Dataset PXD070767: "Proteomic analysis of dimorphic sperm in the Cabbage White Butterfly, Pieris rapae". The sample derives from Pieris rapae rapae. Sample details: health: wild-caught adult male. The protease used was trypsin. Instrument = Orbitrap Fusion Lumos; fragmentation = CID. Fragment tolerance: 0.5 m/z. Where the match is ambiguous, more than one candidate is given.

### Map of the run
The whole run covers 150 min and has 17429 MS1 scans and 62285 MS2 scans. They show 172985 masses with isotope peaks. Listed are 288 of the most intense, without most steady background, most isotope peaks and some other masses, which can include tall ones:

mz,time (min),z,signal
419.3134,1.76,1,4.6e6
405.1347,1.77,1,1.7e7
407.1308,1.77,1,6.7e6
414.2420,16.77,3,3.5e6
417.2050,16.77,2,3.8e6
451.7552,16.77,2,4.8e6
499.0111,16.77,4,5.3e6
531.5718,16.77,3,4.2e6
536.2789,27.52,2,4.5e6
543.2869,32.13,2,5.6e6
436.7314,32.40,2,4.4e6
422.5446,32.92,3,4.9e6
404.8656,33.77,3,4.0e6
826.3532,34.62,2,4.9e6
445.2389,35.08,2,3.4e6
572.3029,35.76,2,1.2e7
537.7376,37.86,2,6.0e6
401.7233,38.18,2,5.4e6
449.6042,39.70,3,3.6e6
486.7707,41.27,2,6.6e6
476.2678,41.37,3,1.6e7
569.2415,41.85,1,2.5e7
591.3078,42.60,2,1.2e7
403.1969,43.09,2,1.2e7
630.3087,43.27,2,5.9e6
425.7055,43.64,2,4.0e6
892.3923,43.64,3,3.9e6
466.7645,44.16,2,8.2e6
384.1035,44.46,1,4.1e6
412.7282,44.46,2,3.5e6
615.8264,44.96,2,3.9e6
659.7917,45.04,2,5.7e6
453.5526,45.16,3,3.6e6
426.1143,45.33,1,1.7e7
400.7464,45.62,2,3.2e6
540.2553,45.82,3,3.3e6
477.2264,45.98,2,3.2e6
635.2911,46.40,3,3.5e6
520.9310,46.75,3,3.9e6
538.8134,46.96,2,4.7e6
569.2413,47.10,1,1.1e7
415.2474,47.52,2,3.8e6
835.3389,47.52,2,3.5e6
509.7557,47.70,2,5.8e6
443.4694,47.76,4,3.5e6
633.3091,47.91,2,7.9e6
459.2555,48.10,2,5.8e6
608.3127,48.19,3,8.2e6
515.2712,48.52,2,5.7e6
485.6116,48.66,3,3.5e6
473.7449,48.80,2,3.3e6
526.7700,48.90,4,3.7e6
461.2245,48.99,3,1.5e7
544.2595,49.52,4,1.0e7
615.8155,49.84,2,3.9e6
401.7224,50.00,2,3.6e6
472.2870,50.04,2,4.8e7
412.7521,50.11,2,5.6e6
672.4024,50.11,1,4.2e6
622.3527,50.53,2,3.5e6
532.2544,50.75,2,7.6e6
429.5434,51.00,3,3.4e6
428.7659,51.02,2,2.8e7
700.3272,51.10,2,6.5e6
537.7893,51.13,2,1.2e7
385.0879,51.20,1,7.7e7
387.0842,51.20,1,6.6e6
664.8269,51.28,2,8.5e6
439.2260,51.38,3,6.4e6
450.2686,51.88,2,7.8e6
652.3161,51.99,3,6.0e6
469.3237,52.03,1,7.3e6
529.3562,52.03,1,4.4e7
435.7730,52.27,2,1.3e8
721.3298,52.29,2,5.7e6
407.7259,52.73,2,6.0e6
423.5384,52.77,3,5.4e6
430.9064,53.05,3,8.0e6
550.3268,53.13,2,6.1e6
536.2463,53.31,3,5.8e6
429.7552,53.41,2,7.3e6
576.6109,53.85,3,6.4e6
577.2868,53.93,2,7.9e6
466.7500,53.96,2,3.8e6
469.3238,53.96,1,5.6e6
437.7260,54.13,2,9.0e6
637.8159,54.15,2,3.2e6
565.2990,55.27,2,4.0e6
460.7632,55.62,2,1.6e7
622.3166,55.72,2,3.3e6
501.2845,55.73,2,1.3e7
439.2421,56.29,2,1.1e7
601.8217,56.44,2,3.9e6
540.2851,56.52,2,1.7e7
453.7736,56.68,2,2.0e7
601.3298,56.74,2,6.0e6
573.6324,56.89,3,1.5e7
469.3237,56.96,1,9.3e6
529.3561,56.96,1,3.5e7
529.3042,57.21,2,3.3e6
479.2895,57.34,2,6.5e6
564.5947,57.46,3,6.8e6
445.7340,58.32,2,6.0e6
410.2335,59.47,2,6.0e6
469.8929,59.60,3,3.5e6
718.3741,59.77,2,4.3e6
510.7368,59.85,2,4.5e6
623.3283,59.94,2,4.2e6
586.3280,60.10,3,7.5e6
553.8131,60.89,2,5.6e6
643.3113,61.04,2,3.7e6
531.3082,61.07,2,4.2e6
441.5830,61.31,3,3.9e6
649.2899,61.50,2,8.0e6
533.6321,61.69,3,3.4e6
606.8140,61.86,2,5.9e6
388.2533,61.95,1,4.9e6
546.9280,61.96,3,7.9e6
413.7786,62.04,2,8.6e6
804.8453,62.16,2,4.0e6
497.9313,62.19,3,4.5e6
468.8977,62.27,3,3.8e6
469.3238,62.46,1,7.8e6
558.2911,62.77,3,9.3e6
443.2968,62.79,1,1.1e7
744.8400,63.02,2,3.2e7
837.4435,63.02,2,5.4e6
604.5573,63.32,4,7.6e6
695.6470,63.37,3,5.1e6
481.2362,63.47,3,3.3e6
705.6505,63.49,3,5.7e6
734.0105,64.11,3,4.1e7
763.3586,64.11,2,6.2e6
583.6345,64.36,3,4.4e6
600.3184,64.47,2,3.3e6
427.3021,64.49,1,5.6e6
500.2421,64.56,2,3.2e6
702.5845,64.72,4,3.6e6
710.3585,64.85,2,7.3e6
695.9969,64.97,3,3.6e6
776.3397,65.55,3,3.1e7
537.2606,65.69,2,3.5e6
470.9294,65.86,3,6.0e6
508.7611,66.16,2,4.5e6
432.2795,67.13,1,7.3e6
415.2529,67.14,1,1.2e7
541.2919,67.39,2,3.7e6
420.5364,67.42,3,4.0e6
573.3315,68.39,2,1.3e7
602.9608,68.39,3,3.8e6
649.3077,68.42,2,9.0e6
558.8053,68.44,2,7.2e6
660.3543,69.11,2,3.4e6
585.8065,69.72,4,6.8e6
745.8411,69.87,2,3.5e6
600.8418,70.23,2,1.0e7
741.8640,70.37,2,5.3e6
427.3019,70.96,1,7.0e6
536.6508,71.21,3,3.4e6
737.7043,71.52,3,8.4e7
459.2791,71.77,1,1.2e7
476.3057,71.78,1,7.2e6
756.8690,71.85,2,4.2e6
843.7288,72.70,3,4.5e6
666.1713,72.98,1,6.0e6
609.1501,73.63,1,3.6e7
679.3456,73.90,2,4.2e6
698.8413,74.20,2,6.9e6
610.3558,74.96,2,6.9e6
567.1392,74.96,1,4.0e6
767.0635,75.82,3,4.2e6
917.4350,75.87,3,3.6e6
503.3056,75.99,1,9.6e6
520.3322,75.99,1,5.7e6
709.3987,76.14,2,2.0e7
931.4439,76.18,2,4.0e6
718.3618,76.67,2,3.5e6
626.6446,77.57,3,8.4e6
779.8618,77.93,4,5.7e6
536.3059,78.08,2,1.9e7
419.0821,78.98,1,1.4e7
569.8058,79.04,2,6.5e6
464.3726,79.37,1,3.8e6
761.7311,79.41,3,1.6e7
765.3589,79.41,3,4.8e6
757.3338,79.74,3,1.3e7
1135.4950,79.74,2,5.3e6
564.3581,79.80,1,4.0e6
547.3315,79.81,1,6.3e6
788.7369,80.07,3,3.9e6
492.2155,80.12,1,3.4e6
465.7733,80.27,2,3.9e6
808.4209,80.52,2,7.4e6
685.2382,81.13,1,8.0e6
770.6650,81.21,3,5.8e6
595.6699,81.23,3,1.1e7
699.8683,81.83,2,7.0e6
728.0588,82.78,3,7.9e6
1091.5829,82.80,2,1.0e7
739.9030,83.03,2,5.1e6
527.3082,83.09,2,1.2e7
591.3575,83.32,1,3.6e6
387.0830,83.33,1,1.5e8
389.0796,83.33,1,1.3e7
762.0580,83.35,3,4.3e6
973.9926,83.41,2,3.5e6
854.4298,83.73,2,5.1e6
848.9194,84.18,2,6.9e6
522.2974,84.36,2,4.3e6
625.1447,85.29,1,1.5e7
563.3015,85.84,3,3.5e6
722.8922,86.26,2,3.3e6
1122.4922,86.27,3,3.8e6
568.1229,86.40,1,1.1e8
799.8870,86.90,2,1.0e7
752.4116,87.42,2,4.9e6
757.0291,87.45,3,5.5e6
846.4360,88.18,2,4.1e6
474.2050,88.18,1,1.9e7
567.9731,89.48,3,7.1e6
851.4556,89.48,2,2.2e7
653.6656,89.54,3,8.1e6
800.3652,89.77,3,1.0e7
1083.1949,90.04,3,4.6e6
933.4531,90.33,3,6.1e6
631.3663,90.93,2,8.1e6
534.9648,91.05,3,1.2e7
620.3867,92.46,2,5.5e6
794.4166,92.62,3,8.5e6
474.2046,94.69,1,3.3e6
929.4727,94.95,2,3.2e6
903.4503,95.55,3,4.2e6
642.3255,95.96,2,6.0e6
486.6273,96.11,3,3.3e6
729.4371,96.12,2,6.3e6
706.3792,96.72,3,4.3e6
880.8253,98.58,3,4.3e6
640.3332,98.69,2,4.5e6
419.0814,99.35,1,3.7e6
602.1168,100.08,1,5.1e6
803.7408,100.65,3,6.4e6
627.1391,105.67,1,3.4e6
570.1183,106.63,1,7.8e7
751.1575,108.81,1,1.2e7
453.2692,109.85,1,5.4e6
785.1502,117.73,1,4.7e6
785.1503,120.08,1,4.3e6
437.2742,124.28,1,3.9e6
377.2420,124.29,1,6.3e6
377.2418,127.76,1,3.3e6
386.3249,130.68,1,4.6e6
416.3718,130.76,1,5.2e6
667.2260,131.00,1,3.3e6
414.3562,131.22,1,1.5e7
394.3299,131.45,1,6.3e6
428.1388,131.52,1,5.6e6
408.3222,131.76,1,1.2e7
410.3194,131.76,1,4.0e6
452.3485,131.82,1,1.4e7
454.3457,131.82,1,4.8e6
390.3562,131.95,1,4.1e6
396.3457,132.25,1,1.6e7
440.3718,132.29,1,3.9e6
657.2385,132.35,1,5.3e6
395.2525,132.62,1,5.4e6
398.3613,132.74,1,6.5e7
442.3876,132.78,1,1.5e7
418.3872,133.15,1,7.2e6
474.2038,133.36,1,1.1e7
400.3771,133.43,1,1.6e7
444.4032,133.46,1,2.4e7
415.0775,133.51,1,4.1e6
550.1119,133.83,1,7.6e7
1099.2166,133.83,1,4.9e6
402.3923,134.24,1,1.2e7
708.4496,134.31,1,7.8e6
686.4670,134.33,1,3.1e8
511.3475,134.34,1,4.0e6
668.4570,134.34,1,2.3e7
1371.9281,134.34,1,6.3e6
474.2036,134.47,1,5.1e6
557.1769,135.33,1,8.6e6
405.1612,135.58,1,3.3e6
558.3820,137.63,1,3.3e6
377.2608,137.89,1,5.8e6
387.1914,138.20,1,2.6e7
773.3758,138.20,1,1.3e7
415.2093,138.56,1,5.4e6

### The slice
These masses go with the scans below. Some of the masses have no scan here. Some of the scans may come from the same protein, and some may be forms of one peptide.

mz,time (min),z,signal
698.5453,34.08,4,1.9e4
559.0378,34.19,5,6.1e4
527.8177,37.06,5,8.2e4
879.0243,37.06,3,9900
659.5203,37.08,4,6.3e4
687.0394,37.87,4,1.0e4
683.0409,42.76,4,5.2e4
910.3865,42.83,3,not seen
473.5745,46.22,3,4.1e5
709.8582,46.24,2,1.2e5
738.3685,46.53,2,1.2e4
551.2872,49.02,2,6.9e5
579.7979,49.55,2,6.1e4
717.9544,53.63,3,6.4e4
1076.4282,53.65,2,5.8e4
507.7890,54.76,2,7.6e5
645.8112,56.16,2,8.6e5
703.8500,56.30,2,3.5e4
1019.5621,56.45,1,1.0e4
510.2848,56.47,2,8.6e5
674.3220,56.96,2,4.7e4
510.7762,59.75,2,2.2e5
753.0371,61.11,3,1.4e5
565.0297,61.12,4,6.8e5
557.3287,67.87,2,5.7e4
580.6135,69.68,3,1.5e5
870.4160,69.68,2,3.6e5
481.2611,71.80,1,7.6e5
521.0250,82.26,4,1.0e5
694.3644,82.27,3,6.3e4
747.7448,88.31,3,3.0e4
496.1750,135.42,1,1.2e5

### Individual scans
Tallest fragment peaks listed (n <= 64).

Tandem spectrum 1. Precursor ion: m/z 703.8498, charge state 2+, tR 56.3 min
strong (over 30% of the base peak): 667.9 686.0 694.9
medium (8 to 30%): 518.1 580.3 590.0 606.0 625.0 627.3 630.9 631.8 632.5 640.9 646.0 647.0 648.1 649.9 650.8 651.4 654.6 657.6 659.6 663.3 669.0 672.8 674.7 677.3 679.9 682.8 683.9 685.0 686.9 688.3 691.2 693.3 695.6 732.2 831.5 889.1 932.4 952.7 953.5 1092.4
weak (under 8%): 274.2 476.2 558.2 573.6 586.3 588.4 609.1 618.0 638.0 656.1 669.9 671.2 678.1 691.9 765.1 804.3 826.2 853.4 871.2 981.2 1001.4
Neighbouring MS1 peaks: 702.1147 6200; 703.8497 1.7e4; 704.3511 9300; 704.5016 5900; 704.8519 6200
Ion assignments: y2 +VR 274.2 | y4 +ED 518.1 | y6 +TL 732.2 | y7 +V 831.5 | y8 +T 932.4 | y9 +C[Carbamidomethyl] 1092.4 | b6-18 558.2 | p-18^2 694.9
Match: AATAC[Carbamidomethyl]TVTLEDVR
Probability: 99%

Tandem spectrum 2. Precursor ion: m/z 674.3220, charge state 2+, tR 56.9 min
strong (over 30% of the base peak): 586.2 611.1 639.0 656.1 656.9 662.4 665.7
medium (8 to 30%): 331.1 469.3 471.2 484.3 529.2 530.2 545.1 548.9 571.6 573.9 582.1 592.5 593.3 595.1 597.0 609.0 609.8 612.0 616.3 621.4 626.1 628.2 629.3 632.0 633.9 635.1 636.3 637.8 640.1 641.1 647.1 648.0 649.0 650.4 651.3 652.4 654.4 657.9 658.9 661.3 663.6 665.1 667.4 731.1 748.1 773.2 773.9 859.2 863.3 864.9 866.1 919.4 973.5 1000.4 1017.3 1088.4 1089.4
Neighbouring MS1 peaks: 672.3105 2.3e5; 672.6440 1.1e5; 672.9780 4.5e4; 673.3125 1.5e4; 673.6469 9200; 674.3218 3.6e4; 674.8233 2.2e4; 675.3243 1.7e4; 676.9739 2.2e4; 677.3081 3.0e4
Ion assignments: y3 +LAK 331.1 | y9 973.5 | y10 +D 1088.4 | b9 1017.3 | b4-18 471.2 | b9-17 1000.4 | p-18^2 665.7 | y10 iso1 1089.4
Match: [Carbamidomethyl]-SDDNSNLDVLAK
Probability: 30%

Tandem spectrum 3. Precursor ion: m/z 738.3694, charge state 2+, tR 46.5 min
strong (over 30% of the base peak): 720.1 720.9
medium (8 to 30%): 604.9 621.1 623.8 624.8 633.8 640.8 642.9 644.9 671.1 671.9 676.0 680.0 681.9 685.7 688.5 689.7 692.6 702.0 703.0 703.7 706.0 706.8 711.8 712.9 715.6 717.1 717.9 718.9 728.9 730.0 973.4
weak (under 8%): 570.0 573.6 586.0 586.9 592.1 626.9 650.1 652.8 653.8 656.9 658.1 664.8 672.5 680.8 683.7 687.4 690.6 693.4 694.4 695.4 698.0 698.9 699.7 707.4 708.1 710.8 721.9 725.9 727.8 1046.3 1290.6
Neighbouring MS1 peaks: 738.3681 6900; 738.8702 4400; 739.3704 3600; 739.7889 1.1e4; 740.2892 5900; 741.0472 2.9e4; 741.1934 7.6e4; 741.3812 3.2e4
Ion assignments: y9 973.4 | y12 +SDD 1290.6 | b9 1046.3 | b6-17 687.4
Match: [Carbamidomethyl]-KSDDNSNLDVLAK
Probability: 35%

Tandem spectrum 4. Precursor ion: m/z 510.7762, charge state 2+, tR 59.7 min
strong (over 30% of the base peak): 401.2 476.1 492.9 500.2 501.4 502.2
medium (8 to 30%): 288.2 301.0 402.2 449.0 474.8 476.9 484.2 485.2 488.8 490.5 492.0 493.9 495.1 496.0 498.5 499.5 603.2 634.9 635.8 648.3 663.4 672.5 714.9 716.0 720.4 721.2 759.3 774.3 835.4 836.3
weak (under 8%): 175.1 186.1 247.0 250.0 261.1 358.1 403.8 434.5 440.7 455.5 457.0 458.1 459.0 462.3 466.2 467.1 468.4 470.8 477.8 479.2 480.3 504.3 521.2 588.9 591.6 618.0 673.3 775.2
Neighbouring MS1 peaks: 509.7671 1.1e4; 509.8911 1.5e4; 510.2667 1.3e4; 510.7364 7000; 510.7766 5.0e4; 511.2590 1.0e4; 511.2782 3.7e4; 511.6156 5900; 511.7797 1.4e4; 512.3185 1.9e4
Ion assignments: y1 +R 175.1 | y2 +L 288.2 | y3 +L 401.2 | y4 +V 500.2 | y5 +Y 663.4 | y6 +G 720.4 | y7 +D 835.4 | b2 +AN 186.1 | b3 +D 301.0 | b4 +G 358.1 | b5 +Y 521.2 | b6-17 603.2 | p-18^2 501.4 | y3 iso1 402.2 | y7 iso1 836.3
Match: ANDGYVLLR
Probability: 99%

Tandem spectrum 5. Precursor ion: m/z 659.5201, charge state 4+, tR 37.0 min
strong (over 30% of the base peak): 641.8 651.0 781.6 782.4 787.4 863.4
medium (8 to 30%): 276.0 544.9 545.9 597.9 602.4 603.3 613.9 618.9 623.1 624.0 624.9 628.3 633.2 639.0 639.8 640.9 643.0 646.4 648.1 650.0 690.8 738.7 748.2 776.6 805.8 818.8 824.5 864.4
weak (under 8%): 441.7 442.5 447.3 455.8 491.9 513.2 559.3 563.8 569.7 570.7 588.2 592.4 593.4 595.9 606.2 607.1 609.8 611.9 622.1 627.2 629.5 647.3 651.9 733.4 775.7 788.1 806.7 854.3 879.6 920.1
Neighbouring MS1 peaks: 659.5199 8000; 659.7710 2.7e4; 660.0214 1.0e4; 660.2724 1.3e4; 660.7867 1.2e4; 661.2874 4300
Ion assignments: y10^2 633.2 | y11^2 +D 690.8 | y12^2 +D 748.2 | y13^2 +D 805.8 | y14^2 +D 863.4 | y15^2 +I 920.1 | b2 +FQ 276.0 | b10^2 628.3 | y4-18 559.3 | y19^3 or y6-18 787.4
Match: FQQQHQIDDDDDDDDDLQHHR
Probability: 99%

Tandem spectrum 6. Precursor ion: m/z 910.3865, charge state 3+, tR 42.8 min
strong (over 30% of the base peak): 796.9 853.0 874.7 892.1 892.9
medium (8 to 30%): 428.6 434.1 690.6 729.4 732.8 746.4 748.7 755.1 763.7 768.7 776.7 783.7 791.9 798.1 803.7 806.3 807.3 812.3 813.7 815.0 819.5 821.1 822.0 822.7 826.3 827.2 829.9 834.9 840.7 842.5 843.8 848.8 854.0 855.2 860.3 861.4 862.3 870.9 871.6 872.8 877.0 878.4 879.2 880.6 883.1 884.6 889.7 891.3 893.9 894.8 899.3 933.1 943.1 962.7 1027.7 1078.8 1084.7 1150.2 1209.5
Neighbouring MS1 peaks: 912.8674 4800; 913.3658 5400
Ion assignments: y3 +QMR 434.1 | y11^2 732.8 | b18^2 1084.7 | b14-18^2 796.9 | y15^2 or b16^2 962.7
Match: SPQHKIDNDDDDETWQQDQQMR
Probability: 90%

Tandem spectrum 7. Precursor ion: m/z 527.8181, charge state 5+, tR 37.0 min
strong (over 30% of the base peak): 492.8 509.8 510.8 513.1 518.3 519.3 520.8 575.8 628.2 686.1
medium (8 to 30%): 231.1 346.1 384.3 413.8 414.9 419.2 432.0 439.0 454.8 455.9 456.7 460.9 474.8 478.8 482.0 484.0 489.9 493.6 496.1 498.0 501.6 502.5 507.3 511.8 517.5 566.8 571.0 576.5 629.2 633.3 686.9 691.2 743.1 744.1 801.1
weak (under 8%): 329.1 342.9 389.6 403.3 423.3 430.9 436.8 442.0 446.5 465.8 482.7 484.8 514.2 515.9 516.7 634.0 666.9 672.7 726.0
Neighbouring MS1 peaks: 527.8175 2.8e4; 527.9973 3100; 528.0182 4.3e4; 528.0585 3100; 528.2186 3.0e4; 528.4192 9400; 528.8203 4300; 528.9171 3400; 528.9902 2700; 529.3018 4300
Ion assignments: y6^2 403.3 | y8^2 +DD 518.3 | y10^2 +DD 633.3 | b7^2 455.9 | b8^2 +D 513.1 | b9^2 +D 571.0 | b10^2 +D 628.2 | b11^2 +D 686.1 | b13^2 +DD 801.1 | y7^2 or y11^3 460.9
Match: FQQQHQIDDDDDDDDDLQHHR
Probability: 99%

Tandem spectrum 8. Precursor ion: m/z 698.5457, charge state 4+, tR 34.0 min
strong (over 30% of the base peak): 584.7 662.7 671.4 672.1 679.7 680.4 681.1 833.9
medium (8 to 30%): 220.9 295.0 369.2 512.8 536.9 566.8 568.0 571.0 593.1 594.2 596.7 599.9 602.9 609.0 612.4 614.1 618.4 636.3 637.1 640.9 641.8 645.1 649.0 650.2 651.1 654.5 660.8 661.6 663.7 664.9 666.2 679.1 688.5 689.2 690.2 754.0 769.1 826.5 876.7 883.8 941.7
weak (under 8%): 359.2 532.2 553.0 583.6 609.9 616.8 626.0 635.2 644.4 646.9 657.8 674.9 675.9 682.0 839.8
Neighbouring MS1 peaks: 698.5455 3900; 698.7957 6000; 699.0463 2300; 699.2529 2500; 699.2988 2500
Compared with scan 5, this peptide measures about 156.10 Da heavier. Shifted by that mass, divided by the ion's charge: that scan's y11^2 to 769.1 (y12^2 here), y12^2 to 826.5 (y13^2 here), y13^2 to 883.8 (y14^2 here), y14^2 to 941.7 (y15^2 here).
Ion assignments: y12^2 769.1 | y13^2 +D 826.5 | y14^2 +D 883.8 | y15^2 +D 941.7 | b4 532.2 | b9^2 571.0
Match: FQQQHQIDDDDDDDDDLQHHRR
Probability: 90%

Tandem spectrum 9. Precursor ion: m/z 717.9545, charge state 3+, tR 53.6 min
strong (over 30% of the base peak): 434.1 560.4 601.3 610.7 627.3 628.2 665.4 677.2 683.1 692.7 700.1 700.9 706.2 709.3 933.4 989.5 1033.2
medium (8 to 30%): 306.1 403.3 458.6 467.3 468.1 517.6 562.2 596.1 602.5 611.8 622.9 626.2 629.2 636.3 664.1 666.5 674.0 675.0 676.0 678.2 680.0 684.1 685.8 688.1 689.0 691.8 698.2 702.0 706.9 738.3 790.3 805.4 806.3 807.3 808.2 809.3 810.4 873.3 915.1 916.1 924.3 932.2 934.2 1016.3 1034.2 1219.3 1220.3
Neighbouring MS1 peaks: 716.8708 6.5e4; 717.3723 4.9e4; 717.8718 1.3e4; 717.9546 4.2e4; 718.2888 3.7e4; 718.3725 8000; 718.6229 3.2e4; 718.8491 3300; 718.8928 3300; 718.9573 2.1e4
Ion assignments: y2 +MR 306.1 | y3 +Q 434.1 | y4 +Q 562.2 | y5 +D 677.2 | y6 +Q 805.4 | y6^2 403.3 | y7 +Q 933.4 | y8^2 +W 560.4 | y12^2 790.3 | b6 688.1 | b8 +DE 932.2 | b9 +T 1033.2 | b10 +W 1219.3 | b12^2 +QQ 738.3 | b16^2 989.5 | b10-18^2 601.3 | b11-18^2 665.4 | y9^2 or b10^2 610.7 | y5 iso1 678.2 | y6 iso1 806.3 | y7 iso1 934.2 | b9 iso1 1034.2 | b10 iso1 1220.3
Match: IDNDDDDETWQQDQQMR
Probability: 99%

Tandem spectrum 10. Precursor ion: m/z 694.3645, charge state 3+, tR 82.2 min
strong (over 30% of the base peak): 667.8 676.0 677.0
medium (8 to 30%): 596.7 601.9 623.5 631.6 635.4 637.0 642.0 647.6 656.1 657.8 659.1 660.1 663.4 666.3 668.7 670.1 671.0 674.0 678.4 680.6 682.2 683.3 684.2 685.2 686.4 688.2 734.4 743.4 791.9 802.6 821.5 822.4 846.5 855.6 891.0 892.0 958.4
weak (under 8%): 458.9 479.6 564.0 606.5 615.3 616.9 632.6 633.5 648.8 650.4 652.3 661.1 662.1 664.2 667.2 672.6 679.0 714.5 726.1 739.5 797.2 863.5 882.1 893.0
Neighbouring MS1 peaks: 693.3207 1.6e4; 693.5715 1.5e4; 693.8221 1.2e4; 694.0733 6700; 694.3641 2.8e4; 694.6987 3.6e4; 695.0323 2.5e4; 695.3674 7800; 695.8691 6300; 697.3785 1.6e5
Ion assignments: y5 635.4 | y6 +V 734.4 | y7 +S 821.5 | y8 +H 958.4 | y14^2 855.6 | y15^2 +A 891.0 | y7 iso1 822.4
Match: GDKAQIEYFAHSVFLSIR
Probability: 99%

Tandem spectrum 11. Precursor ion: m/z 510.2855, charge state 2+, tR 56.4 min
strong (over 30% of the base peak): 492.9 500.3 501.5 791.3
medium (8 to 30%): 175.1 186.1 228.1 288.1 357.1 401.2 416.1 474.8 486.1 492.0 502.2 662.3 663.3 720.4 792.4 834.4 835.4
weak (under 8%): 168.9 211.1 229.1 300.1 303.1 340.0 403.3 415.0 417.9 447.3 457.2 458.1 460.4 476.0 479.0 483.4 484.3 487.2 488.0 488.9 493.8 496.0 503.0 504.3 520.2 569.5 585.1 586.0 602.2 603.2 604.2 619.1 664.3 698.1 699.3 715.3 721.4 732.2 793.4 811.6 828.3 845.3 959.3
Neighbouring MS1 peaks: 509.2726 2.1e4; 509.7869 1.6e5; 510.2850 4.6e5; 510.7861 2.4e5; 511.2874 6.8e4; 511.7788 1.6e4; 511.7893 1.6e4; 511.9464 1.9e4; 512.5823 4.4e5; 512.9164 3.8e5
Ion assignments: y1 +R 175.1 | y2 +L 288.1 | y3 +L 401.2 | y4 +V 500.3 | y5 +Y 663.3 | y6 +G 720.4 | y7 +N 834.4 | y8^2 +N 474.8 | b2 +AN 186.1 | b3 +N 300.1 | b4 +G 357.1 | b5 +Y 520.2 | b2-17 168.9 | b4-17 340.0 | b6-17 602.2 | b7-17 715.3 | b8-17 828.3 | p-18^2 501.5 | y5 iso1 664.3 | y6 iso1 721.4 | y7 iso1 835.4
Match: ANNGYVLLR
Probability: 99%

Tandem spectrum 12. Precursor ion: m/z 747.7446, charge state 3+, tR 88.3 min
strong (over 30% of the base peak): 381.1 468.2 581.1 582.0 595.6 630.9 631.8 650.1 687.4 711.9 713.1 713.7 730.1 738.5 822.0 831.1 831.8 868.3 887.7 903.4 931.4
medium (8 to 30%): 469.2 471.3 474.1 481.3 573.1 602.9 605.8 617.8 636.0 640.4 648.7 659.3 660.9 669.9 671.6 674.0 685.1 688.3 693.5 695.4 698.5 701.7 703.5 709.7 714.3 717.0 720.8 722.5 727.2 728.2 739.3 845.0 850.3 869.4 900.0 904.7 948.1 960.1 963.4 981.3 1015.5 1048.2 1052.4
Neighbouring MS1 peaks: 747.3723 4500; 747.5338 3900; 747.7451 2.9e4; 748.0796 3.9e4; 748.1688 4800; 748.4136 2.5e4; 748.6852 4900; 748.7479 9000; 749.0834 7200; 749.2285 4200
Ion assignments: y3 +YAK 381.1 | y4 +S 468.2 | y5 +I 581.1 | y8 +DTA 868.3 | y9 +L 981.3 | y10 +A 1052.4 | y13^2 +SQA 669.9 | b10 903.4 | b13^2 +SQA 595.6 | b14^2 +A 630.9 | b15^2 +L 687.4 | b18^2 +DTA 831.1 | b19^2 +I 887.7 | b20^2 +S 931.4 | b22^2 +YA 1048.2 | y9-18 963.4 | y8 iso1 869.4
Match: IGIAAHAVGISQAALDTAISYAK
Probability: 90%

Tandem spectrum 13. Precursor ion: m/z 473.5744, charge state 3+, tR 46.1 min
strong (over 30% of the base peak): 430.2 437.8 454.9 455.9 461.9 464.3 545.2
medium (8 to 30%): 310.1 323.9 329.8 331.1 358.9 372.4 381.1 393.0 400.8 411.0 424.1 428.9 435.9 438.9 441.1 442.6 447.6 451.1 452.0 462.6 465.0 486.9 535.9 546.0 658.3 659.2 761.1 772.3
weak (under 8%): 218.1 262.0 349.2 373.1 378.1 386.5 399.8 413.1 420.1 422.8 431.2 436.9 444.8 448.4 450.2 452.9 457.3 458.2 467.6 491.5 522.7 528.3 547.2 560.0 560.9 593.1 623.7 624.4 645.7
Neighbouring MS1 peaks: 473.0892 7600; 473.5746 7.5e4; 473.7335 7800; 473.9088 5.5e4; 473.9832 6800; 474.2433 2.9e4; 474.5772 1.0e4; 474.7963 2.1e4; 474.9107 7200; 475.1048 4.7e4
Ion assignments: y2 +AK 218.1 | y3 +L 331.1 | y4 +V 430.2 | y5 +D 545.2 | y6 +L 658.3 | y6^2 329.8 | y7 +N 772.3 | y12^2 645.7 | b6^2 323.9 | b7 +N 761.1 | b7^2 381.1 | b8^2 +L 437.8 | y4-17 413.1 | y4 iso1 431.2 | y5 iso1 546.0
Match: KSDDNSNLDVLAK
Probability: 99%

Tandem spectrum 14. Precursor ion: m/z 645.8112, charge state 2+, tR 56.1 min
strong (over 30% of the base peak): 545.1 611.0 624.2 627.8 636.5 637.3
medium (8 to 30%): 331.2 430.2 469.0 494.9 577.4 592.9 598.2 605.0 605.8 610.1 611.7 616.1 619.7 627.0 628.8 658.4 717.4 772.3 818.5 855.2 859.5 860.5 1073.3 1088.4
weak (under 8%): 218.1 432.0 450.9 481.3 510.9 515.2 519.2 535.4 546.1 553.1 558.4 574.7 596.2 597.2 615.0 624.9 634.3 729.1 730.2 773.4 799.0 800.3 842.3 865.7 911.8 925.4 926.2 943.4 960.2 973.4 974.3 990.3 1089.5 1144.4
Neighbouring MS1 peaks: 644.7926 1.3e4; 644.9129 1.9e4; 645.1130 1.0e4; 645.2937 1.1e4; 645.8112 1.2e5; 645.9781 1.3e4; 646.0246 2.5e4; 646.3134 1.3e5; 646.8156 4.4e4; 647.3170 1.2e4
Against scan 13, this peptide measures about 128.09 Da lighter. Shared peaks include that scan's y2, y3, y4, y6 and y7.
Ion assignments: y2 +AK 218.1 | y3 +L 331.2 | y4 +V 430.2 | y6 +LD 658.4 | y7 +N 772.3 | y8 +S 859.5 | y9 +N 973.4 | y10 +D 1088.4 | b4 432.0 | b5 +S 519.2 | b9 960.2 | b11 +LA 1144.4 | y8-17 842.3 | b6-17 616.1 | b7-17 729.1 | b9-17 943.4 | y5 or y10^2 545.1 | p-18^2 636.5 | y7 iso1 773.4 | y10 iso1 1089.5
Match: SDDNSNLDVLAK
Probability: 99%

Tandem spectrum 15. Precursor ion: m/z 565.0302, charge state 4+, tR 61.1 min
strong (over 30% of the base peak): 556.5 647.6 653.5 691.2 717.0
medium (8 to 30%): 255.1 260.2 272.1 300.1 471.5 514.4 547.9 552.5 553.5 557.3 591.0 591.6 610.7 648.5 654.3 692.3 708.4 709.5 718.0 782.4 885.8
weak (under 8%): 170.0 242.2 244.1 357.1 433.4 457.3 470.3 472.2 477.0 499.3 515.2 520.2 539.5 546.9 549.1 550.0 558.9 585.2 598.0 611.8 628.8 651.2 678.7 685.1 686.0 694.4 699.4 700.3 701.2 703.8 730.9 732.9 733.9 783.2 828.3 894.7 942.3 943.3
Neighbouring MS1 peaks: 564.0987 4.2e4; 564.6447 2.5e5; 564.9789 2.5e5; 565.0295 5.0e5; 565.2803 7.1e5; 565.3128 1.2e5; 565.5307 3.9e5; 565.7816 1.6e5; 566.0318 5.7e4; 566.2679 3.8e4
Ion assignments: y2 +PK 244.1 | y4 +IL 470.3 | y5 +D 585.2 | y6 +D 700.3 | y12^2 730.9 | y15^3 +IQQ 610.7 | y17^3 +LQ 691.2 | b2 +WL 300.1 | a2 272.1 | y16^3 or y11-18^2 653.5 | b14-18^2 or b14-17^2 885.8
Match: WLQIQQHQHDDQDDILPK
Probability: 99%

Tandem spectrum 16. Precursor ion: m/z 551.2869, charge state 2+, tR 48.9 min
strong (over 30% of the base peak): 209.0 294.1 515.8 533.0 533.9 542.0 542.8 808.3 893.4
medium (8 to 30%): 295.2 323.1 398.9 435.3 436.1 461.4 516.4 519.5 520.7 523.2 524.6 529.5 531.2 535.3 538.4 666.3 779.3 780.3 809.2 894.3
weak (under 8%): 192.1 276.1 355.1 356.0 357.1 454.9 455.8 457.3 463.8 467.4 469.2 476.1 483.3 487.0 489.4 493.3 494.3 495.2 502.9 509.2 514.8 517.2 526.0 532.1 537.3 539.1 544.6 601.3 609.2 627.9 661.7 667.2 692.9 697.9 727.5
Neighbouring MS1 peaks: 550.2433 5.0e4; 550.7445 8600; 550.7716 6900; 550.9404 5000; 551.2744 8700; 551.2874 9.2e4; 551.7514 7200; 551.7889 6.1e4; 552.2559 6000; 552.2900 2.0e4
Ion assignments: y2 +FK 294.1 | y5 +SID 609.2 | y6 +G 666.3 | y7 +L 779.3 | y8 +N 893.4 | y9^2 +H 515.8 | b2 +AH 209.0 | b3 +N 323.1 | b4 +L 436.1 | b5 +G 493.3 | b8 +SID 808.3 | y2-18 276.1 | b5-17 476.1 | p-18^2 542.0 | y6 iso1 667.2 | y7 iso1 780.3 | b8 iso1 809.2 | y8 iso1 894.3
Match: AHNLGSIDFK
Probability: 99%

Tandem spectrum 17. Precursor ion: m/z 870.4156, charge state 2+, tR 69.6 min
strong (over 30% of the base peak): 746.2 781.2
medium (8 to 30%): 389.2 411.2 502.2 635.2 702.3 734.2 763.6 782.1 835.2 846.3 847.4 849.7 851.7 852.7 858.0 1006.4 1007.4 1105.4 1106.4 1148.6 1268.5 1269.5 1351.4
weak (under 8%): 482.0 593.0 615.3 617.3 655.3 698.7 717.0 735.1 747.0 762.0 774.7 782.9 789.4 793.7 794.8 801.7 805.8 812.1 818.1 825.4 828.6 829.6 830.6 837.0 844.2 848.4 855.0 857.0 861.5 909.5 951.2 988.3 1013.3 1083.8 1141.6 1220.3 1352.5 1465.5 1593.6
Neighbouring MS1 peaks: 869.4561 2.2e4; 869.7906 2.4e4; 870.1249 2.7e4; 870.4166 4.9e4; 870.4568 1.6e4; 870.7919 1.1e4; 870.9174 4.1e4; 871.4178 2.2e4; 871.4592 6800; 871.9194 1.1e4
Ion assignments: y3 +NQK 389.2 | y4 +L 502.2 | y5 +I 615.3 | y6 +S 702.3 | y7 +S 789.4 | y8 +G 846.3 | y9 +C[Carbamidomethyl] 1006.4 | y14^2 763.6 | b7 734.2 | b9 +C[Carbamidomethyl]G 951.2 | b13 1351.4 | b14 +N 1465.5 | b15 +Q 1593.6 | y9-18 988.3 | b12-18 1220.3 | p-18^2 861.5 | b7 iso1 735.1 | y9 iso1 1007.4 | b13 iso1 1352.5
Match: DVDGAYIC[Carbamidomethyl]GSSILNQK
Probability: 99%

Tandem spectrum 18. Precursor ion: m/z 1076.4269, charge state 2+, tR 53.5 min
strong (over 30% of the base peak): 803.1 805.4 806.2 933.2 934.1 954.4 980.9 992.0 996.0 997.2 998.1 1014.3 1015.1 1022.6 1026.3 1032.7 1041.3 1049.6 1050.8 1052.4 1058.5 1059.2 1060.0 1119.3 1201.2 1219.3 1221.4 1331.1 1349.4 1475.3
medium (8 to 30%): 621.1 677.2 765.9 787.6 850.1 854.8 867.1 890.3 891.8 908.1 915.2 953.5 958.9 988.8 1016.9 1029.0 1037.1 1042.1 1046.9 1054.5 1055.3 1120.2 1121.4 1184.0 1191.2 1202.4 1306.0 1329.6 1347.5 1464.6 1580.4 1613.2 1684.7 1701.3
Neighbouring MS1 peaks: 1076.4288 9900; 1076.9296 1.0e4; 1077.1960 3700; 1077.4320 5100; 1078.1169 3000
Same neutral mass as scan 9, at another charge and at about the same time. Recurring here: scan 9's b10, y5, y6 and y7.
Ion assignments: y5 677.2 | y6 +Q 805.4 | y7 +Q 933.2 | y8 +W 1119.3 | y10 +ET 1349.4 | y11 +D 1464.6 | b7 803.1 | b10 +ETW 1219.3 | b12 +QQ 1475.3 | y7-18 or b8-17 915.2 | y7 iso1 934.1 | y8 iso1 1120.2
Match: IDNDDDDETWQQDQQMR
Probability: 90%

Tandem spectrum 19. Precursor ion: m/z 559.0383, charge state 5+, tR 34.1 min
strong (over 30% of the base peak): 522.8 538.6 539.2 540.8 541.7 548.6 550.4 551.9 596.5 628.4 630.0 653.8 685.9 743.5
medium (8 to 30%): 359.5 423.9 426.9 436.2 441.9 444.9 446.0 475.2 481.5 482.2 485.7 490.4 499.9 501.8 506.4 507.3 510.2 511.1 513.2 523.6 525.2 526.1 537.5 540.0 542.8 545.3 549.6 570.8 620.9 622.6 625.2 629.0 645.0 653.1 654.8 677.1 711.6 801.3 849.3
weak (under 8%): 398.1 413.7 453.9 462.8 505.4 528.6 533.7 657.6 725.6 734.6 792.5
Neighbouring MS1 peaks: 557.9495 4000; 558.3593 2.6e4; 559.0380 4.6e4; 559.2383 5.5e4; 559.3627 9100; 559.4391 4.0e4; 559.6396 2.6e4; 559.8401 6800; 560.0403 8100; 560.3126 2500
Against scan 7, this peptide measures about 156.10 Da heavier. Recurring here: scan 7's b9^2 and b11^2. Shifted by that mass, divided by the ion's charge: scan 7's y8^2 to 596.5 (y9^2 here), y10^2 to 711.6 (y11^2 here).
Ion assignments: y9^2 596.5 | y10^2 +D 653.8 | y11^2 +D 711.6 | b9^2 570.8 | b11^2 +DD 685.9 | b12^2 +D 743.5 | b8^2 or y12^3 513.2 | b10^2 or y15^3 628.4
Match: FQQQHQIDDDDDDDDDLQHHRR
Probability: 90%

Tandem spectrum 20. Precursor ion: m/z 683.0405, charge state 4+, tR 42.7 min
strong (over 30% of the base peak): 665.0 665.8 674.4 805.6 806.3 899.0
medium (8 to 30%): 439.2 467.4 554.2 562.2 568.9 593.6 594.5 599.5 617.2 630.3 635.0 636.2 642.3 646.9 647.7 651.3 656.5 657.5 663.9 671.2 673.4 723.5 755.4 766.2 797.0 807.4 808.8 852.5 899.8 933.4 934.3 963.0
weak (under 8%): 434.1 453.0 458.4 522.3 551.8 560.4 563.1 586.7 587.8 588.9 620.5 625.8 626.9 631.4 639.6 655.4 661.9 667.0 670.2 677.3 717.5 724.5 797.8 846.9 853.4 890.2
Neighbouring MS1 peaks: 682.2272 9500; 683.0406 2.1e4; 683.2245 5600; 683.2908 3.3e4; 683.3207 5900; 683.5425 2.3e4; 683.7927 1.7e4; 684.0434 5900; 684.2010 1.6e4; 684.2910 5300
Compared with scan 9, this peptide measures about 577.29 Da heavier. Shared peaks include that scan's y3, y4, y5 and y7.
Ion assignments: y3 +QMR 434.1 | y4 +Q 562.2 | y5 +D 677.3 | y7 +QQ 933.4 | y7^2 467.4 | b13^2 755.4 | b15^2 +TW 899.0 | b6-18 673.4 | y6 or b14^2 805.6 | y4 iso1 563.1 | y7 iso1 934.3
Match: SPQHKIDNDDDDETWQQDQQMR
Probability: 90%

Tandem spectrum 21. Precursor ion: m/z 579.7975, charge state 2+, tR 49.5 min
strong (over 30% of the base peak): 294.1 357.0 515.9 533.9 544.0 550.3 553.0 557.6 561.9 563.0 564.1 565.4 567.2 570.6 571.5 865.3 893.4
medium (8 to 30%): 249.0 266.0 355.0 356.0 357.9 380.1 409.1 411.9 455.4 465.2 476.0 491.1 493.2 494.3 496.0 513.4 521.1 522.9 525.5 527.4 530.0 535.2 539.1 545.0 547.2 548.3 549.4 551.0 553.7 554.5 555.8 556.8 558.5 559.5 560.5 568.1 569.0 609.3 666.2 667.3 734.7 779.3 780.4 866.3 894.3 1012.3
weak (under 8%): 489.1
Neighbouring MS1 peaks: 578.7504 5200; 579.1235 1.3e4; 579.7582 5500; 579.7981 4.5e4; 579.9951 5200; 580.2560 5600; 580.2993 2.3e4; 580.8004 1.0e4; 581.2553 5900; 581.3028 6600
Compared with scan 16, the neutral mass is about 57.02 Da heavier. The peaks in common include scan 16's y2, y5, y6, y7, y8 and y9^2. Shifted by that mass: that scan's b2 to 266.0, b3 to 380.1, b4 to 493.2, b5 to 550.3, b8 to 865.3.
Ion assignments: y2 +FK 294.1 | y3 +D 409.1 | y5 +SI 609.3 | y6 +G 666.2 | y7 +L 779.3 | y8 +N 893.4 | y9^2 +H 515.9 | b2 +[Carbamidomethyl]-AH 266.0 | b3 +N 380.1 | b4 +L 493.2 | b5 +G 550.3 | b8 +SID 865.3 | a4 465.2 | p-18^2 570.6 | y6 iso1 667.3 | b8 iso1 866.3 | y8 iso1 894.3
Match: [Carbamidomethyl]-AHNLGSIDFK
Probability: 70%

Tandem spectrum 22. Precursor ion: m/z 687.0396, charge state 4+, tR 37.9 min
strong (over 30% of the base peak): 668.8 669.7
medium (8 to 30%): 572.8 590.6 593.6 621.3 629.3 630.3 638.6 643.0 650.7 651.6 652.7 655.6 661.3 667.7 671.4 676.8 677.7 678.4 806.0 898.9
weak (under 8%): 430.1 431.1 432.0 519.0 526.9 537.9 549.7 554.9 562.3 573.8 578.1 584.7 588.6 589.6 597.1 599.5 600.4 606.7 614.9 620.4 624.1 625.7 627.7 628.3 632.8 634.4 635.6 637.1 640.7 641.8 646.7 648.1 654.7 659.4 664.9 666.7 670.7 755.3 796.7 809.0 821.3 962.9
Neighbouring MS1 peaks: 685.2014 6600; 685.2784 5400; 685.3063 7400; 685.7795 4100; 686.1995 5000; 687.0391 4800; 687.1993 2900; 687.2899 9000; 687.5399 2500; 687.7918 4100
Ion assignments: y6 821.3 | b14^2 806.0 | b15^2 +W 898.9
Match: SPQHKIDNDDDDETWQQDQQM[Oxidation]R
Probability: 90%

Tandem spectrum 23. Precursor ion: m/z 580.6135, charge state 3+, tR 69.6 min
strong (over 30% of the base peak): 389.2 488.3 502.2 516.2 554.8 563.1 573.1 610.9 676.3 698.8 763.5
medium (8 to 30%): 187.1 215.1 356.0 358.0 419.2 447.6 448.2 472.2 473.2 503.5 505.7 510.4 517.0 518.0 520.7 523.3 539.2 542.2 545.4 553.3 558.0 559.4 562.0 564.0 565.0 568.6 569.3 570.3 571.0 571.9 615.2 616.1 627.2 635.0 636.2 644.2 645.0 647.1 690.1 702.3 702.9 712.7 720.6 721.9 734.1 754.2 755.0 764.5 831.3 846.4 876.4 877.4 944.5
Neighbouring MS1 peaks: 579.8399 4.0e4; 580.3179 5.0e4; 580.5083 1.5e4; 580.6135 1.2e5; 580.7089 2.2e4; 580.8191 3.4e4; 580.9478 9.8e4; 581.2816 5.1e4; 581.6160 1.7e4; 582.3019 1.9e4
Same neutral mass as scan 17, at another charge and at about the same time. The peaks in common include that scan's y3, y4, y5, y6, y8 and y14^2.
Ion assignments: y3 +NQK 389.2 | y4 +L 502.2 | y5 +I 615.2 | y6 +S 702.3 | y8 +GS 846.4 | y14^2 763.5 | b2 +DV 215.1 | b8^2 447.6 | b11^2 +GSS 563.1 | b13^2 +IL 676.3 | b12-18^2 610.9 | a2 187.1
Match: DVDGAYIC[Carbamidomethyl]GSSILNQK
Probability: 90%

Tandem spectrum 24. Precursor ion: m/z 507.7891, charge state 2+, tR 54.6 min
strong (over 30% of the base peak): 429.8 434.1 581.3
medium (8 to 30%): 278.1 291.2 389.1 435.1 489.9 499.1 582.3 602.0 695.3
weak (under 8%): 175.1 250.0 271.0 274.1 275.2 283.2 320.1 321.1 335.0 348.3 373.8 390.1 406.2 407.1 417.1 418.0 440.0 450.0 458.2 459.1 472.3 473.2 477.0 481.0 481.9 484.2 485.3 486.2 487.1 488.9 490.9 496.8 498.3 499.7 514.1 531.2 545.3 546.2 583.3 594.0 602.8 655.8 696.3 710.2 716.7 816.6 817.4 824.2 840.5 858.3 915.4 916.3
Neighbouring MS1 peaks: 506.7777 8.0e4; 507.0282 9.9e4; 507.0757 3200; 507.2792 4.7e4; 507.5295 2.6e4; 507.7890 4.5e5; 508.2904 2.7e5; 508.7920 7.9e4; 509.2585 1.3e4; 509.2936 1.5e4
Ion assignments: y1 +R 175.1 | y2 +V 274.1 | y4 +PL 484.2 | y5 +P 581.3 | y5^2 291.2 | y6 +N 695.3 | y6^2 348.3 | y7^2 +Y 429.8 | y8 +G 915.4 | y8^2 458.2 | b3 +VGY 320.1 | b4 +N 434.1 | b5 +P 531.2 | b8 +PLV 840.5 | b4-17 417.1 | b5-17 514.1 | b4-17 iso1 418.0 | b4 iso1 435.1 | y5 iso1 582.3 | y6 iso1 696.3 | y8 iso1 916.3
Match: VGYNPPLVR
Probability: 99%

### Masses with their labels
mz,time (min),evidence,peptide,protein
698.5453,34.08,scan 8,FQQQHQIDDDDDDDDDLQHHRR,Uncharacterized protein (A0A220K8L1)
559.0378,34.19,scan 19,FQQQHQIDDDDDDDDDLQHHRR,Uncharacterized protein (A0A220K8L1)
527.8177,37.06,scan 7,FQQQHQIDDDDDDDDDLQHHR,Uncharacterized protein (A0A220K8L1)
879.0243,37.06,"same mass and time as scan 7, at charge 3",FQQQHQIDDDDDDDDDLQHHR,Uncharacterized protein (A0A220K8L1)
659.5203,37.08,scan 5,FQQQHQIDDDDDDDDDLQHHR,Uncharacterized protein (A0A220K8L1)
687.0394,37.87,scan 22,SPQHKIDNDDDDETWQQDQQM[Oxidation]R,Uncharacterized protein (A0A220K8L1)
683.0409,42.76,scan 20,SPQHKIDNDDDDETWQQDQQMR,Uncharacterized protein (A0A220K8L1)
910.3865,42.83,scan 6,SPQHKIDNDDDDETWQQDQQMR,Uncharacterized protein (A0A220K8L1)
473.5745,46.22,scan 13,KSDDNSNLDVLAK,Uncharacterized protein (A0A220K8L1)
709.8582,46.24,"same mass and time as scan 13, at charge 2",KSDDNSNLDVLAK,Uncharacterized protein (A0A220K8L1)
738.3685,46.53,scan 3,[Carbamidomethyl]-KSDDNSNLDVLAK (only a guess),"Uncharacterized protein (A0A220K8L1), if the peptide is right"
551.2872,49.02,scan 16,AHNLGSIDFK,Uncharacterized protein (A0A220K8L1)
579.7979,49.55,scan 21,[Carbamidomethyl]-AHNLGSIDFK (uncertain),"Uncharacterized protein (A0A220K8L1), if the peptide is right"
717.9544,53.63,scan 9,IDNDDDDETWQQDQQMR,Uncharacterized protein (A0A220K8L1)
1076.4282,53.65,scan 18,IDNDDDDETWQQDQQMR,Uncharacterized protein (A0A220K8L1)
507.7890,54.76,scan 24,VGYNPPLVR,Uncharacterized protein (A0A220K8L1)
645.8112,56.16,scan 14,SDDNSNLDVLAK,Uncharacterized protein (A0A220K8L1)
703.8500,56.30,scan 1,AATAC[Carbamidomethyl]TVTLEDVR,"Short-chain specific acyl-CoA dehydrogenase, mitochondrial (A0A9P0SGT9)"
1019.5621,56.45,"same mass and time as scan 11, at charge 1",ANNGYVLLR,Uncharacterized protein (A0A220K8L1)
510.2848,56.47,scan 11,ANNGYVLLR,Uncharacterized protein (A0A220K8L1)
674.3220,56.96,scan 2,[Carbamidomethyl]-SDDNSNLDVLAK (only a guess),"Uncharacterized protein (A0A220K8L1), if the peptide is right"
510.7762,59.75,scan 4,ANDGYVLLR,Uncharacterized protein (A0A220K8L1) (or a close relative)
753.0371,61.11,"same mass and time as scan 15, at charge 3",WLQIQQHQHDDQDDILPK,Uncharacterized protein (A0A220K8L1)
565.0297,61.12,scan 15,WLQIQQHQHDDQDDILPK,Uncharacterized protein (A0A220K8L1)
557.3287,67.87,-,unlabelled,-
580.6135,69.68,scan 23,DVDGAYIC[Carbamidomethyl]GSSILNQK,Peptidase S1 domain-containing protein (A0A9P0T989)
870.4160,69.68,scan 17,DVDGAYIC[Carbamidomethyl]GSSILNQK,Peptidase S1 domain-containing protein (A0A9P0T989)
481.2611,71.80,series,"likely a PEG-type polymer or detergent, in a series 44.026 Da apart in neutral mass",-
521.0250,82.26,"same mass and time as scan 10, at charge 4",GDKAQIEYFAHSVFLSIR,Peptidase S1 domain-containing protein (A0A9P0T989)
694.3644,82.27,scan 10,GDKAQIEYFAHSVFLSIR,Peptidase S1 domain-containing protein (A0A9P0T989)
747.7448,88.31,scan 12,IGIAAHAVGISQAALDTAISYAK,"Short-chain specific acyl-CoA dehydrogenase, mitochondrial (A0A9P0SGT9)"
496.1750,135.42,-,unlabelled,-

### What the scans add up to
- Scans 1 and 12: 2 peptides of Short-chain specific acyl-CoA dehydrogenase, mitochondrial (PIBRA_LOCUS181, A0A9P0SGT9, Pieris brassicae). These scans cover residues 235-247 and 273-295 of its 408 residues.
- Scans 4, 5, 6, 7, 8, 9, 11, 13, 14, 15, 16, 18, 19, 20, 22 and 24: 11 peptides of Uncharacterized protein (A0A220K8L1, Pieris rapae). These scans cover residues 42-81, 88-109, 151-163, 180-188, 195-204 and 229-237 of its 256 residues. 1 of the peptides could also come from a close relative. Scans 2, 3 and 21 may belong here too.
- Scans 10, 17 and 23: 2 peptides of Peptidase S1 domain-containing protein (PIBRA_LOCUS3236, A0A9P0T989, Pieris brassicae). These scans cover residues 256-289 of its 428 residues.